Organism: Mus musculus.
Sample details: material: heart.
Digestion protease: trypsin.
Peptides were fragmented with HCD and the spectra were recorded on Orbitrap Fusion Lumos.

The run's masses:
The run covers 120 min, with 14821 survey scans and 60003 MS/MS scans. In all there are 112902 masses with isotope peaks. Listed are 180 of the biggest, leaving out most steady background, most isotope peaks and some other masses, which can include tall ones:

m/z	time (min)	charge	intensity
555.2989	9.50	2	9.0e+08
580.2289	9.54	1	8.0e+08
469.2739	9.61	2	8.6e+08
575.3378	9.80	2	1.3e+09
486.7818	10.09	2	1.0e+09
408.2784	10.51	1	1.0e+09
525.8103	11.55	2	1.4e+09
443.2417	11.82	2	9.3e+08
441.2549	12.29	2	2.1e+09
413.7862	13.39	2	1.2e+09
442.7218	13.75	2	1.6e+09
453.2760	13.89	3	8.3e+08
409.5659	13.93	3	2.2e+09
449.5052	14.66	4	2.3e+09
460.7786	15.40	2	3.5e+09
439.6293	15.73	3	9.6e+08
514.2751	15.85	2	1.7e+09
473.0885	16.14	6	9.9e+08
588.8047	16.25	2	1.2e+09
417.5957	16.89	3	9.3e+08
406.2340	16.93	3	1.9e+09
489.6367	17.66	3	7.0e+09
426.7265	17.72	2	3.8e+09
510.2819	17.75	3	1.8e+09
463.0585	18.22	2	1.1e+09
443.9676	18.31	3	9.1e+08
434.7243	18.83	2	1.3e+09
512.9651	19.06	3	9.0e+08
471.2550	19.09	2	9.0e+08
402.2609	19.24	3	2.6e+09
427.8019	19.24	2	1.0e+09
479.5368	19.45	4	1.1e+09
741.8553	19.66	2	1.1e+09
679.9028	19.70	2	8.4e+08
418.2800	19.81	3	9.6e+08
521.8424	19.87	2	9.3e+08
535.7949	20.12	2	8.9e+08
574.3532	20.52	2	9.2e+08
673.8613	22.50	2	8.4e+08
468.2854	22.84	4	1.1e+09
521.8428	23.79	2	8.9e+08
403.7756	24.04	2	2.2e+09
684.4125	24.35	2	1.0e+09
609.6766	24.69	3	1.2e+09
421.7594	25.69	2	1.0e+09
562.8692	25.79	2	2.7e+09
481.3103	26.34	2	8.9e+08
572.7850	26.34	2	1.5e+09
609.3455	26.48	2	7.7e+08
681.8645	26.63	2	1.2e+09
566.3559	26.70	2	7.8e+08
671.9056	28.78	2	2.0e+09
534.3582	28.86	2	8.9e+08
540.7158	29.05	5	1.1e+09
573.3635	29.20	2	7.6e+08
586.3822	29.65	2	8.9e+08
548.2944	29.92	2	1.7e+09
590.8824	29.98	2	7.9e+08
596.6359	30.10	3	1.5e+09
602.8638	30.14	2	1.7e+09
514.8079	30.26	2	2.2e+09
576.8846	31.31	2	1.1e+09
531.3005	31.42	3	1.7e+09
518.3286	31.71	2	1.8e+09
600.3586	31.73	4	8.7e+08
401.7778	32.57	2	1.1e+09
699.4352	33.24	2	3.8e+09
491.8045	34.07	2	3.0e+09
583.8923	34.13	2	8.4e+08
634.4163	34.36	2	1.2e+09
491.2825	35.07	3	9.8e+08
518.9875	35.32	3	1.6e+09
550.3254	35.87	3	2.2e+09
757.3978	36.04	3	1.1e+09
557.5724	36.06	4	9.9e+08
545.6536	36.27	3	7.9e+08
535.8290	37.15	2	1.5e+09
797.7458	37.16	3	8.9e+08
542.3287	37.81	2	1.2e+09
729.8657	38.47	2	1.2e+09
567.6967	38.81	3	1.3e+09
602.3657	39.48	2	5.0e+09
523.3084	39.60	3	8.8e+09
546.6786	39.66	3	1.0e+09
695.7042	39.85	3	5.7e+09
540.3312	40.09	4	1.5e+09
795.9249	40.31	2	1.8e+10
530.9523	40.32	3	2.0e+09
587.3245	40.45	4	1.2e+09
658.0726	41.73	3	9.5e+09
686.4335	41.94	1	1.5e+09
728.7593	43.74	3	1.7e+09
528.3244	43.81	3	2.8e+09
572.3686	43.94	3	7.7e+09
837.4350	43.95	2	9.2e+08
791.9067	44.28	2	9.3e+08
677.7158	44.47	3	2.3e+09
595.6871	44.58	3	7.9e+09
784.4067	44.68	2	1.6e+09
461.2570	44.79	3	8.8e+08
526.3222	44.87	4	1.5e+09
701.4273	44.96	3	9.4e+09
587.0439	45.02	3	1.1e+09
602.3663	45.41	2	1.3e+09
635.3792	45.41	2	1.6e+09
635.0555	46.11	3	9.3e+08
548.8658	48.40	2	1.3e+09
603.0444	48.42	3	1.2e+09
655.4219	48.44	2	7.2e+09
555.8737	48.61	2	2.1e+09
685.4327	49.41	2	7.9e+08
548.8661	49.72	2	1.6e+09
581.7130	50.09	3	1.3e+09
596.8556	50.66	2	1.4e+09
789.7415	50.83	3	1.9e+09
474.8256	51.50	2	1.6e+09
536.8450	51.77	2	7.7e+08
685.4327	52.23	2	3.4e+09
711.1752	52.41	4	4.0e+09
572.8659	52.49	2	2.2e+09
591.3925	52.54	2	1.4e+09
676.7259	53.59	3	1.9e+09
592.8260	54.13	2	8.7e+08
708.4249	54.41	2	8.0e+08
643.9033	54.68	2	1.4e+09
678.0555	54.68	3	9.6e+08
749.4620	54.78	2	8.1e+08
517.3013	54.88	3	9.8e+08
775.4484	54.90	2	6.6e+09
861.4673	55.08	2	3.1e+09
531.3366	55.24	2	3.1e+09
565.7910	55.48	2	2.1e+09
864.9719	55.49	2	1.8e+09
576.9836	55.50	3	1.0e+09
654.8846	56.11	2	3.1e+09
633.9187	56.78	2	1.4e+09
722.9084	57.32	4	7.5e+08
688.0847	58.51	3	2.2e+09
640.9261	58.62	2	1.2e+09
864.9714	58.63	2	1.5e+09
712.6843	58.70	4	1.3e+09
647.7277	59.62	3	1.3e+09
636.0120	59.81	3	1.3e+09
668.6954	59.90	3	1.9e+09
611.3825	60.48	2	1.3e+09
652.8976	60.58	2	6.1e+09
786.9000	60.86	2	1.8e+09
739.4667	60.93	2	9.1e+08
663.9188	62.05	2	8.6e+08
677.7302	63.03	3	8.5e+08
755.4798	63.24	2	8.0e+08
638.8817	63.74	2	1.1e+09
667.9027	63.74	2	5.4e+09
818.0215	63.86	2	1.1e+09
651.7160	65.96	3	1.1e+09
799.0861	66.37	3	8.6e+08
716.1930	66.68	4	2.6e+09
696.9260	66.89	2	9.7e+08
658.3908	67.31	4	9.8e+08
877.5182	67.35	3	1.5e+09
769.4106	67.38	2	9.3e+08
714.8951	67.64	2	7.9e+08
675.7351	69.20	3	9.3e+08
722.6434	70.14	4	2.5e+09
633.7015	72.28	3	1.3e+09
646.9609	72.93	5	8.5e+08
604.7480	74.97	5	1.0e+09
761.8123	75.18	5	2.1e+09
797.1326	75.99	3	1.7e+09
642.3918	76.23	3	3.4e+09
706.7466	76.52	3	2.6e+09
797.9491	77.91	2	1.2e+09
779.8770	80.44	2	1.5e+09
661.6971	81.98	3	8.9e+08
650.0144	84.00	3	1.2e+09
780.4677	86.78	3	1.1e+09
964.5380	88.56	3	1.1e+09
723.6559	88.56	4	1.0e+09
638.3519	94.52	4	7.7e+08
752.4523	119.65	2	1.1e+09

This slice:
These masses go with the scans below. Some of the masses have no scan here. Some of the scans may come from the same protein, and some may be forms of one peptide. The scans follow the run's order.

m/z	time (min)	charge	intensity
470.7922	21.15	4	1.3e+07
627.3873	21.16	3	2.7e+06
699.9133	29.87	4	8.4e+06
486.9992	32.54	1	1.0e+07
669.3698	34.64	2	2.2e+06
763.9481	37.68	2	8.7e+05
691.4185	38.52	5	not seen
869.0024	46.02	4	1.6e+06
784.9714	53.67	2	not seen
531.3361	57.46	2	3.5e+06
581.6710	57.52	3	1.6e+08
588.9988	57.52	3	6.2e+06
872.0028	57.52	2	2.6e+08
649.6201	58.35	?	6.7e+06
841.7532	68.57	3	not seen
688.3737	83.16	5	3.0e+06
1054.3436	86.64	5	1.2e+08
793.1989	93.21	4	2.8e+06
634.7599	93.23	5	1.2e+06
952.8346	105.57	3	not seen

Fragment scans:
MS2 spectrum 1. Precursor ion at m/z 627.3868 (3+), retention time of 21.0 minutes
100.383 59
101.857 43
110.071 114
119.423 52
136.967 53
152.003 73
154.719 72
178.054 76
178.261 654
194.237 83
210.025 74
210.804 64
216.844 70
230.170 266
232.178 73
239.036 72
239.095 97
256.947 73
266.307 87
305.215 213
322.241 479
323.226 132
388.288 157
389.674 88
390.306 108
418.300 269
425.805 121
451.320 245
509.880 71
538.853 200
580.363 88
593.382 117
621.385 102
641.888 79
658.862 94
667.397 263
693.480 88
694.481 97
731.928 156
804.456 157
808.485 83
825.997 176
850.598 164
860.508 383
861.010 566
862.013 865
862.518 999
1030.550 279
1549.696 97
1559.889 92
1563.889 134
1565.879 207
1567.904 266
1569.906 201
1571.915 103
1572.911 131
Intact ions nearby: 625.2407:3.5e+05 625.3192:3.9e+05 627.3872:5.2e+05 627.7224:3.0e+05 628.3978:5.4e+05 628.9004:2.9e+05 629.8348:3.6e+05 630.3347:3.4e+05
Peptide: [+304.2071]-IK[+304.2071]PEHSEK[+304.2071]
How sure: high, 99%
From: Calpastatin (Cast, P51125)
Assigned peaks:
* 110.071 = H immonium
* 305.215 = tag ion
* 390.306 = a1
* 418.300 = b1
* 425.805 = b2^2
* 451.320 = y1
* 538.853 = b4^2
* 580.363 = y2
* 621.385 = parent-H2O^3
* 641.888 = b6-H2O^2
* 667.397 = y3
* 731.928 = y7^2
* 804.456 = y4
* 850.598 = b2
* 1030.550 = y6

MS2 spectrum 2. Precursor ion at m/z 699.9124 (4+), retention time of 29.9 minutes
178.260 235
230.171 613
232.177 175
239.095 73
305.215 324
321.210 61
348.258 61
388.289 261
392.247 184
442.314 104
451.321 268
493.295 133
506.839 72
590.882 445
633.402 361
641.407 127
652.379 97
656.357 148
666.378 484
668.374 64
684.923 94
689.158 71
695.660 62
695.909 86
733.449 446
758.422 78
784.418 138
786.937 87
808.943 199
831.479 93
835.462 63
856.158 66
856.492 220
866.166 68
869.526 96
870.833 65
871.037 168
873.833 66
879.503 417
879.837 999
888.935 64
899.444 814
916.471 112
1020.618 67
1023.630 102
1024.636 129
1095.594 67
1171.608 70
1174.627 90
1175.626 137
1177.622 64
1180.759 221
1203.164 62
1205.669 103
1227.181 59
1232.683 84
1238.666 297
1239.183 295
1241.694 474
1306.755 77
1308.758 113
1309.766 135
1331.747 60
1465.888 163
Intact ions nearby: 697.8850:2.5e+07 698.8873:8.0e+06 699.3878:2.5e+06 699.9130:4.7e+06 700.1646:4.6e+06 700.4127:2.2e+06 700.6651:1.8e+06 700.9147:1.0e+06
Peptide: [+304.2071]-STYQDK[+304.2071]PSTPAEK[+304.2071]K[+304.2071]
How sure: high, 99%
From: Calpastatin (Cast, P51125)
Assigned peaks:
* 305.215 = tag ion
* 392.247 = b1
* 442.314 = y2^2
* 451.321 = y1
* 493.295 = b2
* 506.839 = y3^2
* 590.882 = y5^2
* 633.402 = y9^3
* 641.407 = y6^2
* 656.357 = b3
* 666.378 = b6^2
* 684.923 = y7^2
* 695.660 = parent-NH3^4
* 695.909 = parent-NH3^4 M+1
* 733.449 = y8^2
* 758.422 = b8^2
* 784.418 = b4
* 808.943 = b9^2
* 899.444 = b5
* 1180.759 = y5
* 1331.747 = b6
* 1465.888 = y8

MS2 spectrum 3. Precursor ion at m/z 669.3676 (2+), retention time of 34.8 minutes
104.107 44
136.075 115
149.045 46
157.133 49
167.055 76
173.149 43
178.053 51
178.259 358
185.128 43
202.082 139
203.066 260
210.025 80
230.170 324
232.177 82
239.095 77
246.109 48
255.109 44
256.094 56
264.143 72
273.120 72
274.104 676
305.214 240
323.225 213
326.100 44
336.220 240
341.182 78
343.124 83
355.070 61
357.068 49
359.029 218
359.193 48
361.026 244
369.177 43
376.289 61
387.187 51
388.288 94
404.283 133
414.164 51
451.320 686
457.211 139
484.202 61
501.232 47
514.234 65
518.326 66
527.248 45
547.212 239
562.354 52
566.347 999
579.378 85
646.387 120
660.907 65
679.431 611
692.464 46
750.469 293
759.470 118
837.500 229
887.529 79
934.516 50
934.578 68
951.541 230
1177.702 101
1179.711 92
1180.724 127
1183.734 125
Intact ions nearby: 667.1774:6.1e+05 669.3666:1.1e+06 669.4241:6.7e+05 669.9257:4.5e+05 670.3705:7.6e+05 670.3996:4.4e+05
Peptide: SDALNSAIDK[+304.2071]
How sure: high, 99%
From: Catenin alpha-1 (Ctnna1, P26231)
Assigned peaks:
* 157.133 = int(AL-CO)
* 185.128 = int(AL)
* 202.082 = int(NS)
* 203.066 = b2
* 246.109 = a3
* 255.109 = int(NSA-H2O)
* 256.094 = b3-H2O
* 273.120 = int(NSA)
* 274.104 = b3
* 305.214 = tag ion
* 359.193 = a4
* 369.177 = b4-H2O
* 387.187 = b4
* 451.320 = y1
* 484.202 = b5-NH3
* 501.232 = b5
* 566.347 = y2
* 679.431 = y3
* 750.469 = y4
* 837.500 = y5
* 934.516 = y6-NH3
* 951.541 = y6

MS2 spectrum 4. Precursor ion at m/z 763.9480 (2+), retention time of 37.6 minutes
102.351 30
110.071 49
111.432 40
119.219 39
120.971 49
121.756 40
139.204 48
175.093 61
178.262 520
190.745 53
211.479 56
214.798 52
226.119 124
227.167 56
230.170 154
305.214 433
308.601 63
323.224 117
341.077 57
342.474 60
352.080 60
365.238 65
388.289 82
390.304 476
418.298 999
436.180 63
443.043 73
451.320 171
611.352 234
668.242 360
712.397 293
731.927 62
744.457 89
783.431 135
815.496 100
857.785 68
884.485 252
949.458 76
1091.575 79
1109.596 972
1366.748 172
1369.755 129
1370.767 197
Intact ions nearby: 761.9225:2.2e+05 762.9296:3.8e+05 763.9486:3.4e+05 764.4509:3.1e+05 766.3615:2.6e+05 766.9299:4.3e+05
Peptide: [+304.2071]-LPQTATC[+57.0215]K[+304.2071]
How sure: high, 99%
From: Complement factor B (Cfb, P04186)
Assigned peaks:
* 226.119 = int(PQ)
* 305.214 = tag ion
* 390.304 = a1
* 418.298 = b1
* 451.320 = y1
* 611.352 = y2
* 712.397 = y3
* 744.457 = b4
* 783.431 = y4
* 815.496 = b5
* 884.485 = y5
* 1091.575 = y7-H2O
* 1109.596 = y7

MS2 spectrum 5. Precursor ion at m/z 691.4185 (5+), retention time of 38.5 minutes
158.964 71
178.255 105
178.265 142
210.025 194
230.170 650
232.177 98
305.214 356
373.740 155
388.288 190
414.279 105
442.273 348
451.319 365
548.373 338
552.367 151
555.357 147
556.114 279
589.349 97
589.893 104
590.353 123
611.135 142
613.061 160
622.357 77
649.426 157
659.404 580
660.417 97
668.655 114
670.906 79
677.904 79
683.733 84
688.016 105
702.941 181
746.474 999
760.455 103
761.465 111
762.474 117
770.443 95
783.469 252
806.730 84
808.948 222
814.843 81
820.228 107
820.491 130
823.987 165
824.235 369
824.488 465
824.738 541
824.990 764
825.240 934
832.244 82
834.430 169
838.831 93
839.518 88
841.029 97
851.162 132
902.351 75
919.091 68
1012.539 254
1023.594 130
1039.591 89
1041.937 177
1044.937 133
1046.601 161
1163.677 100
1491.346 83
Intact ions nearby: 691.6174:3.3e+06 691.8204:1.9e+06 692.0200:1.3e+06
Peptide: [+304.2071]-HLLDNDGK[+304.2071]DK[+304.2071]PEK[+304.2071]PPTK[+304.2071]
How sure: high, 99%
From: Calpastatin (Cast, P51125)
Assigned peaks:
* 305.214 = tag ion
* 373.740 = y4^2
* 414.279 = a1
* 442.273 = b1
* 451.319 = y1
* 552.367 = y2
* 555.357 = b2
* 589.893 = y5^2
* 613.061 = y8^3
* 649.426 = y3
* 659.404 = int(K[+304.2071]PE)
* 683.733 = b10^3
* 688.016 = parent-NH3^5
* 702.941 = y7^2
* 746.474 = y4
* 783.469 = b4
* 808.948 = b9^2
* 919.091 = y8^2
* 1012.539 = b6

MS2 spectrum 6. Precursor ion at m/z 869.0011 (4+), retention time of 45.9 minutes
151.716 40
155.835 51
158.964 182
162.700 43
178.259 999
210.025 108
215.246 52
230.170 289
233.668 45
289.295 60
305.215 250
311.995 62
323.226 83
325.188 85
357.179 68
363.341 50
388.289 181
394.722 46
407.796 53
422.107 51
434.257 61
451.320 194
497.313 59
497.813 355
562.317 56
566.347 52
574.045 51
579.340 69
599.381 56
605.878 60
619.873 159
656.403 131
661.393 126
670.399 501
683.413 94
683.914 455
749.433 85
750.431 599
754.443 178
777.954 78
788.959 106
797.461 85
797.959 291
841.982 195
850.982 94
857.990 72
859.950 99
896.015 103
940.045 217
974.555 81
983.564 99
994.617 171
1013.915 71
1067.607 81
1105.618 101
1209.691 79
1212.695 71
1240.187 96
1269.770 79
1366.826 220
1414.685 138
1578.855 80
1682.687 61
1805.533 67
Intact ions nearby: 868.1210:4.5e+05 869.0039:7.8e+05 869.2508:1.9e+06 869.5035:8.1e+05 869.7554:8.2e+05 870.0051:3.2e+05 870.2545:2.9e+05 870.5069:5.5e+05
Peptide: [+304.2071]-EQK[+304.2071]PFTPASPVQSTPSK[+304.2071]PSDK[+304.2071]
How sure: high, 99%
From: Calpastatin (Cast, P51125)
Assigned peaks:
* 305.215 = tag ion
* 325.188 = int(PVQ)
* 357.179 = int(TPAS)
* 434.257 = b1
* 451.320 = y1
* 497.813 = b3^2
* 562.317 = b2
* 566.347 = y2
* 619.873 = b5^2
* 661.393 = b6-H2O^2
* 670.399 = b6^2
* 683.914 = y7^2
* 750.431 = y4
* 754.443 = b8^2
* 777.954 = y9^2
* 788.959 = b9-H2O^2
* 797.959 = b9^2
* 841.982 = y10^2
* 896.015 = b11^2
* 940.045 = y12^2
* 974.555 = y13-H2O^2
* 983.564 = y13^2
* 994.617 = b3
* 1013.915 = y20^3
* 1067.607 = y15^2
* 1240.187 = y18^2
* 1269.770 = y6
* 1366.826 = y7

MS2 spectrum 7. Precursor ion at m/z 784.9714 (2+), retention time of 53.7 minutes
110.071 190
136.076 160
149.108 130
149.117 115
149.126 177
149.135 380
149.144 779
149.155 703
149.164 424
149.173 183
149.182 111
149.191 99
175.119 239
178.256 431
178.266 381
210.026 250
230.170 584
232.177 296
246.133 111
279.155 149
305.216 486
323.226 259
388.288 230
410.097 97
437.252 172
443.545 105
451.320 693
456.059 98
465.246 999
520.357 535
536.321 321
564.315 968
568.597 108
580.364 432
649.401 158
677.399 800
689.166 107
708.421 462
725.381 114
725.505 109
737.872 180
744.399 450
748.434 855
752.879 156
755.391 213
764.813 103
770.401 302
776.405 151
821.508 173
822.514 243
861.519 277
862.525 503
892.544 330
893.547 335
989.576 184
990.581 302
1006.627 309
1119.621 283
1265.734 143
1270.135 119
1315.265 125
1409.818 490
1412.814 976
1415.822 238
Peptide: [+304.2071]-C[+57.0215]VIALQEK[+304.2071]
How sure: high, 99%
From: Catenin alpha-1 (Ctnna1, P26231)
Assigned peaks:
* 305.216 = tag ion
* 437.252 = a1
* 451.320 = y1
* 465.246 = b1
* 536.321 = a2
* 564.315 = b2
* 580.364 = y2
* 649.401 = a3
* 677.399 = b3
* 708.421 = y3
* 748.434 = b4
* 821.508 = y4
* 861.519 = b5
* 892.544 = y5
* 893.547 = y5 M+1
* 989.576 = b6

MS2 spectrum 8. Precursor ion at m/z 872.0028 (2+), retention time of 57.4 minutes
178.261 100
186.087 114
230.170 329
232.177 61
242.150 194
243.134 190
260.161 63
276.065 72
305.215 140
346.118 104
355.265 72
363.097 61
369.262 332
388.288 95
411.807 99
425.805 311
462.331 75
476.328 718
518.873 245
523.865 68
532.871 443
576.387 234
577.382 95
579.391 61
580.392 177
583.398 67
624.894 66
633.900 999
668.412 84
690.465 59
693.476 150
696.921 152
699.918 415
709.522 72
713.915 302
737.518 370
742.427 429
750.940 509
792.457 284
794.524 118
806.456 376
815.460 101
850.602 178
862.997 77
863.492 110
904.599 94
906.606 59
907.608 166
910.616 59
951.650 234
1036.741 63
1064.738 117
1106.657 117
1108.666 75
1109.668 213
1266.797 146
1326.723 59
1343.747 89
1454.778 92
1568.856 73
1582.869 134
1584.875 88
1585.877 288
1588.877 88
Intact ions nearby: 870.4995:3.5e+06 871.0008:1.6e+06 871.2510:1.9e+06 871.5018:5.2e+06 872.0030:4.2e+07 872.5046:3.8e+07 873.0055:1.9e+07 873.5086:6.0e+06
Peptide: [+304.2071]-K[+304.2071]ITISDC[+57.0215]GQL
How sure: high, 99%
From: Peptidyl-prolyl cis-trans isomerase A (Ppia, P17742)
Assigned peaks:
* 242.150 = y2-H2O
* 243.134 = y2-NH3
* 260.161 = y2
* 305.215 = tag ion
* 346.118 = int(C[+57.0215]GQ)
* 363.097 = int(SDC[+57.0215])
* 576.387 = b5^2
* 624.894 = b6-H2O^2
* 633.900 = b6^2
* 709.522 = a1
* 713.915 = b7^2
* 737.518 = b1
* 742.427 = b8^2
* 806.456 = b9^2
* 850.602 = b2
* 862.997 = parent-H2O^2
* 863.492 = parent-NH3^2
* 951.650 = b3
* 1036.741 = a4
* 1064.738 = b4
* 1266.797 = b6

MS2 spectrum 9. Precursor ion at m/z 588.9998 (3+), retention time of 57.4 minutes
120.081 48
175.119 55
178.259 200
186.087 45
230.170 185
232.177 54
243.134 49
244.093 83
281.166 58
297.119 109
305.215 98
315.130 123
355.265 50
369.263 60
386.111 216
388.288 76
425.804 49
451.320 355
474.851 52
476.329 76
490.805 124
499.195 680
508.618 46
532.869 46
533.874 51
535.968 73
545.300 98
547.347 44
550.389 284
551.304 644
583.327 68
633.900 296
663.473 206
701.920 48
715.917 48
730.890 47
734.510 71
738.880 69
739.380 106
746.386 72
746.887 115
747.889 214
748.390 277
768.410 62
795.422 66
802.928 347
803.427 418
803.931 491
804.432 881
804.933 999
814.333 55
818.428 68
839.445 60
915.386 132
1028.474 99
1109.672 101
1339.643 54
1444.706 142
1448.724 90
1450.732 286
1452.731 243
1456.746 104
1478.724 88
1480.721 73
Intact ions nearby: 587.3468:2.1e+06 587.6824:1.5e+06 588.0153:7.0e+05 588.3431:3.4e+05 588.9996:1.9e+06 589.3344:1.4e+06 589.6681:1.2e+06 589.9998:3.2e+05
Peptide: none found

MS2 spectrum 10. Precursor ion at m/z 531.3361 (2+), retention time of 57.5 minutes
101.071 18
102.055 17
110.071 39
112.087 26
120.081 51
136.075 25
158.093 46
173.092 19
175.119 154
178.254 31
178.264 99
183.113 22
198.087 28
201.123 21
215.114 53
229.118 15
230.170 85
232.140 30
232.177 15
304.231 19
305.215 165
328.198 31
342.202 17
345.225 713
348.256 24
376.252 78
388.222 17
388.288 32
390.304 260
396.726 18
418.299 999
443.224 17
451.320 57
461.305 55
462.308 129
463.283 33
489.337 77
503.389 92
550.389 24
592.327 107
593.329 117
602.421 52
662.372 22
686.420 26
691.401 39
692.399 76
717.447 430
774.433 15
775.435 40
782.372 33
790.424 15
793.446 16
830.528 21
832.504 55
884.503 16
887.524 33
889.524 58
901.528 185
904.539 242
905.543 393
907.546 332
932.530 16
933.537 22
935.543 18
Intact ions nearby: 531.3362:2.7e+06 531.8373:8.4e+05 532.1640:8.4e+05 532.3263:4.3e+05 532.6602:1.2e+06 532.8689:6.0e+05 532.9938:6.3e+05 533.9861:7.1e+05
Peptide: [+304.2071]-ALLDIGR
How sure: high, 98%
From: Complement factor B (Cfb, P04186)
Assigned peaks:
* 112.087 = R-NH3 immonium
* 158.093 = y1-NH3
* 175.119 = y1
* 215.114 = y2-NH3
* 232.140 = y2
* 305.215 = tag ion
* 328.198 = y3-NH3
* 342.202 = int(LLD)
* 345.225 = y3
* 348.256 = a1
* 376.252 = b1
* 443.224 = y4-NH3
* 489.337 = b2
* 602.421 = b3
* 686.420 = y6
* 717.447 = b4
* 830.528 = b5

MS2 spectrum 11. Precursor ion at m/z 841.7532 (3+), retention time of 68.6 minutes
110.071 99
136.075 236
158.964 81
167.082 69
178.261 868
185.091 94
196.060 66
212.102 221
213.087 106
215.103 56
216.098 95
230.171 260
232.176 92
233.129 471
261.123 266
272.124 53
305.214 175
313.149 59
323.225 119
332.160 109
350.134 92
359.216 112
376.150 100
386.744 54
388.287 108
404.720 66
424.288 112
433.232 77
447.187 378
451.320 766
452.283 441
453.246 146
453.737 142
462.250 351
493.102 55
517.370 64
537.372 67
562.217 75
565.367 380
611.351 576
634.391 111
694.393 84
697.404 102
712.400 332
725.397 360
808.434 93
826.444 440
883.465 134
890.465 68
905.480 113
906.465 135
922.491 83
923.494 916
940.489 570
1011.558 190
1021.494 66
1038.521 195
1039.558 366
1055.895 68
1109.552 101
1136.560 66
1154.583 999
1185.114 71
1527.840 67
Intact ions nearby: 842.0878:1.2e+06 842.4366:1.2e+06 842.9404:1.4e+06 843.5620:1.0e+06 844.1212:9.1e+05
Peptide: [+304.2071]-FLC[+57.0215]TGGVDPYADPNTC[+57.0215]K[+304.2071]
How sure: high, 99%
From: Complement factor B (Cfb, P04186)
Assigned peaks:
* 136.075 = Y immonium
* 185.091 = int(DP-CO)
* 212.102 = int(PN)
* 213.087 = int(DP)
* 215.103 = int(VD)
* 216.098 = int(NT)
* 233.129 = int(PY-CO)
* 261.123 = int(PY)
* 272.124 = int(GVD)
* 305.214 = tag ion
* 313.149 = int(PNT)
* 332.160 = int(PYA)
* 350.134 = int(YAD)
* 376.150 = int(DPY)
* 404.720 = y4-H2O^2
* 424.288 = a1
* 447.187 = int(DPYA)
* 451.320 = y1
* 452.283 = b1
* 453.246 = y5-H2O^2
* 453.737 = y5-NH3^2
* 462.250 = y5^2
* 537.372 = a2
* 565.367 = b2
* 611.351 = y2
* 694.393 = y3-H2O
* 697.404 = a3
* 712.400 = y3
* 725.397 = b3
* 808.434 = b4-H2O
* 826.444 = b4
* 883.465 = b5
* 905.480 = y5-H2O
* 906.465 = y5-NH3
* 923.494 = y5
* 940.489 = b6
* 1011.558 = a7
* 1021.494 = y6-NH3
* 1038.521 = y6
* 1039.558 = b7
* 1109.552 = y7
* 1154.583 = b8

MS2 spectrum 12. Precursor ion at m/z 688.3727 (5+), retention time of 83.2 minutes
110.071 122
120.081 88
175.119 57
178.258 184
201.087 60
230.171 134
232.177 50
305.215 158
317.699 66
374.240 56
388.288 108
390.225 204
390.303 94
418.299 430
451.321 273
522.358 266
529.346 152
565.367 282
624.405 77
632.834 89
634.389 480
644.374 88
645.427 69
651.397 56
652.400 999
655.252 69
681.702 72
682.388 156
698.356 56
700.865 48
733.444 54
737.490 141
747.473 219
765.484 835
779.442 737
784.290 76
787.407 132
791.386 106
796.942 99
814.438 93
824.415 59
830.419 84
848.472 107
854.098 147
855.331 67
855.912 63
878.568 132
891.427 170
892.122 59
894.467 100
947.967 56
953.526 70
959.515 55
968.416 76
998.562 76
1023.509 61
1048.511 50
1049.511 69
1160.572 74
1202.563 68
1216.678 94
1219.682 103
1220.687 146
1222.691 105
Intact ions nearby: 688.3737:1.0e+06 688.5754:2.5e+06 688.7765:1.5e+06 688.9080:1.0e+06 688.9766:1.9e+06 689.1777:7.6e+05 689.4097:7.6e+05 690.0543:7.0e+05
Peptide: [+304.2071]-IFSIIAEGEMHEAIK[+304.2071]HEDPC[+57.0215]AK[+304.2071]
How sure: high, 99%
From: Importin-5 (Ipo5, Q8BKC5)
Assigned peaks:
* 110.071 = H immonium
* 120.081 = F immonium
* 201.087 = int(AE)
* 305.215 = tag ion
* 390.225 = y4^2
* 390.303 = a1
* 418.299 = b1
* 451.321 = y1
* 522.358 = y2
* 565.367 = b2
* 624.405 = a3
* 634.389 = b3-H2O
* 652.400 = b3
* 681.702 = y12^3
* 682.388 = y3
* 737.490 = a4
* 747.473 = b4-H2O
* 765.484 = b4
* 779.442 = y4
* 787.407 = y15^3
* 796.942 = y8^2
* 814.438 = int(K[+304.2071]HED)
* 830.419 = y16^3
* 854.098 = y17^3
* 878.568 = b5
* 894.467 = y5
* 953.526 = y11^2
* 1023.509 = y6
* 1160.572 = y7

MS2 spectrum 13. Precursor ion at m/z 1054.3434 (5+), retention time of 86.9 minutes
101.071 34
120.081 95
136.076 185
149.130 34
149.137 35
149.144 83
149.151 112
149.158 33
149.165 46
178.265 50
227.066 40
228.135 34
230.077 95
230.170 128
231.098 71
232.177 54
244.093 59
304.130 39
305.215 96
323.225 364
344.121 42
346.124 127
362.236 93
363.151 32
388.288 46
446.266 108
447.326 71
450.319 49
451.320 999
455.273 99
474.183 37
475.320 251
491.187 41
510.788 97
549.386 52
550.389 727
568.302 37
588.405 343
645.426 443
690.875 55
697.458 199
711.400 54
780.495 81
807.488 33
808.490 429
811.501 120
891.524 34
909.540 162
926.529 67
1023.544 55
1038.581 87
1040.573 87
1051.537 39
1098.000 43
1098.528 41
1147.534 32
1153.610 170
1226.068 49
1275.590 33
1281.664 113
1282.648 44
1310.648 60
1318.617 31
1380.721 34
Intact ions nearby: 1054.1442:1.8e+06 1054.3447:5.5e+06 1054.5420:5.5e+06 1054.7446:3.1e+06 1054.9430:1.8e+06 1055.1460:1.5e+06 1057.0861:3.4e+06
Peptide: not identified

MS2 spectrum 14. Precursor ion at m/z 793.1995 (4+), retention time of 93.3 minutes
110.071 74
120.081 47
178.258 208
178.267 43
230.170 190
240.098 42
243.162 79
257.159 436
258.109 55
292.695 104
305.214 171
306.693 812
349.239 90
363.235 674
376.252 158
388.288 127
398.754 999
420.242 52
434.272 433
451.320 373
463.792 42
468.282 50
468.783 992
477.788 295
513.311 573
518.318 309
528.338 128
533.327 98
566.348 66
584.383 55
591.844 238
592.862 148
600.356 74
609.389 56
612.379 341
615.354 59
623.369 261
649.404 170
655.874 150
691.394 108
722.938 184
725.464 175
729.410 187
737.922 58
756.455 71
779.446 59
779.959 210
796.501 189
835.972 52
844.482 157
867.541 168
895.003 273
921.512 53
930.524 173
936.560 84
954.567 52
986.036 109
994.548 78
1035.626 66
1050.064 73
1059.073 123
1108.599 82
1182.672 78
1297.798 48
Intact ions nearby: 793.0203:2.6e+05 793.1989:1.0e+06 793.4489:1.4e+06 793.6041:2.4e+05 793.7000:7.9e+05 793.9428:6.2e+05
Peptide: [+304.2071]-AHVLAASVEQATENFLEK[+304.2071]GDK[+304.2071]
How sure: high, 99%
From: Catenin alpha-1 (Ctnna1, P26231)
Assigned peaks:
* 110.071 = H immonium
* 120.081 = F immonium
* 240.098 = int(EQ-H2O)
* 257.159 = b2^2
* 258.109 = int(EQ)
* 305.214 = tag ion
* 306.693 = b3^2
* 363.235 = b4^2
* 376.252 = b1
* 398.754 = b5^2
* 434.272 = b6^2
* 451.320 = y1
* 468.783 = b7-H2O^2
* 477.788 = b7^2
* 513.311 = b2
* 518.318 = b8-H2O^2
* 528.338 = y4^2
* 566.348 = y2
* 584.383 = a3
* 591.844 = b9^2
* 592.862 = y5^2
* 612.379 = b3
* 623.369 = y3
* 649.404 = y6^2
* 655.874 = b10^2
* 691.394 = b11^2
* 722.938 = y7^2
* 725.464 = b4
* 779.959 = y8^2
* 796.501 = b5
* 835.972 = y9-NH3^2
* 844.482 = y9^2
* 867.541 = b6
* 895.003 = y10^2
* 921.512 = y11-H2O^2
* 930.524 = y11^2
* 936.560 = b7-H2O
* 954.567 = b7
* 986.036 = y12-NH3^2
* 994.548 = y12^2
* 1035.626 = b8-H2O
* 1050.064 = y13-H2O^2
* 1059.073 = y13^2
* 1108.599 = y14^2
* 1182.672 = b9
* 1297.798 = y6

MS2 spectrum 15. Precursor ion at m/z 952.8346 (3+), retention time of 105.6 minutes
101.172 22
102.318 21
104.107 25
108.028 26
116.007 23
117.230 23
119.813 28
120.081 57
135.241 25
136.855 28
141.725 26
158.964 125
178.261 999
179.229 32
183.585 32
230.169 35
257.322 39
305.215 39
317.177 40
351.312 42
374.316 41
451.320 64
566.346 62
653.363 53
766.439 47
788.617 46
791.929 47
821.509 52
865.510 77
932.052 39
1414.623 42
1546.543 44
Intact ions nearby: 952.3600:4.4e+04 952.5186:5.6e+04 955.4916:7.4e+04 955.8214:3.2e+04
Peptide: [+304.2071]-YNALVM[+15.9949]SAFNNDAGFVAALDK[+304.2071] isolated at M+1
How sure: low, 55%
Alternative assignments: [+304.2071]-YNALVM[+15.9949]SAFN[+0.9840]NDAGFVAALDK[+304.2071] (very low, 15%); [+304.2071]-YNALVM[+15.9949]SAFNN[+0.9840]DAGFVAALDK[+304.2071] (very low, 15%)
Deamidation and a 13C precursor both add about 1 Da.
From: Cullin-1 (Cul1, Q9WTX6)
Assigned peaks (first sequence):
* 120.081 = F immonium
* 305.215 = tag ion
* 451.320 = y1
* 566.346 = y2
* 653.363 = b3
* 766.439 = b4
* 821.509 = y5
* 865.510 = b5

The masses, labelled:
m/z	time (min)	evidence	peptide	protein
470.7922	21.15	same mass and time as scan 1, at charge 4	[+304.2071]-IK[+304.2071]PEHSEK[+304.2071]	Cast
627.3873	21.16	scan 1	[+304.2071]-IK[+304.2071]PEHSEK[+304.2071]	Cast
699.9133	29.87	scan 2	[+304.2071]-STYQDK[+304.2071]PSTPAEK[+304.2071]K[+304.2071]	Cast
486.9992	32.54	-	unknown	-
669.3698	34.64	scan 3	SDALNSAIDK[+304.2071]	Ctnna1
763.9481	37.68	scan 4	[+304.2071]-LPQTATC[+57.0215]K[+304.2071]	Cfb
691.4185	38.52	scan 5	[+304.2071]-HLLDNDGK[+304.2071]DK[+304.2071]PEK[+304.2071]PPTK[+304.2071]	Cast
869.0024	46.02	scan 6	[+304.2071]-EQK[+304.2071]PFTPASPVQSTPSK[+304.2071]PSDK[+304.2071]	Cast
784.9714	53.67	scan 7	[+304.2071]-C[+57.0215]VIALQEK[+304.2071]	Ctnna1
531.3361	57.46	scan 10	[+304.2071]-ALLDIGR	Cfb
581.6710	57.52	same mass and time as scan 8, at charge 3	[+304.2071]-K[+304.2071]ITISDC[+57.0215]GQL	Ppia
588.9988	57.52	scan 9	unknown	-
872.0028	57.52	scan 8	[+304.2071]-K[+304.2071]ITISDC[+57.0215]GQL	Ppia
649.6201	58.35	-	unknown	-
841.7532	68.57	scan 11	[+304.2071]-FLC[+57.0215]TGGVDPYADPNTC[+57.0215]K[+304.2071]	Cfb
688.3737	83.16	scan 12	[+304.2071]-IFSIIAEGEMHEAIK[+304.2071]HEDPC[+57.0215]AK[+304.2071]	Ipo5
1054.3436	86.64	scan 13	unknown	-
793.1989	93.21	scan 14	[+304.2071]-AHVLAASVEQATENFLEK[+304.2071]GDK[+304.2071]	Ctnna1
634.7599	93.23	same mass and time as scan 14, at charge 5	[+304.2071]-AHVLAASVEQATENFLEK[+304.2071]GDK[+304.2071]	Ctnna1
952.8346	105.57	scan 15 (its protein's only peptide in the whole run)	[+304.2071]-YNALVM[+15.9949]SAFNNDAGFVAALDK[+304.2071] isolated at M+1 (uncertain)	Cul1 (rests on one peptide)

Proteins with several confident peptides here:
- Scans 1, 2, 5 and 6: 4 peptides of Calpastatin (Cast, P51125). These scans cover residues 211-231, 459-472, 677-684 and 698-714 of its 788 residues.
- Scans 3, 7 and 14: 3 peptides of Catenin alpha-1 (Ctnna1, P26231). These scans cover residues 58-78, 361-370 and 526-533 of its 906 residues.
- Scans 4, 10 and 11: 3 peptides of Complement factor B (Cfb, P04186). These scans cover residues 404-410, 606-613 and 677-693 of its 761 residues.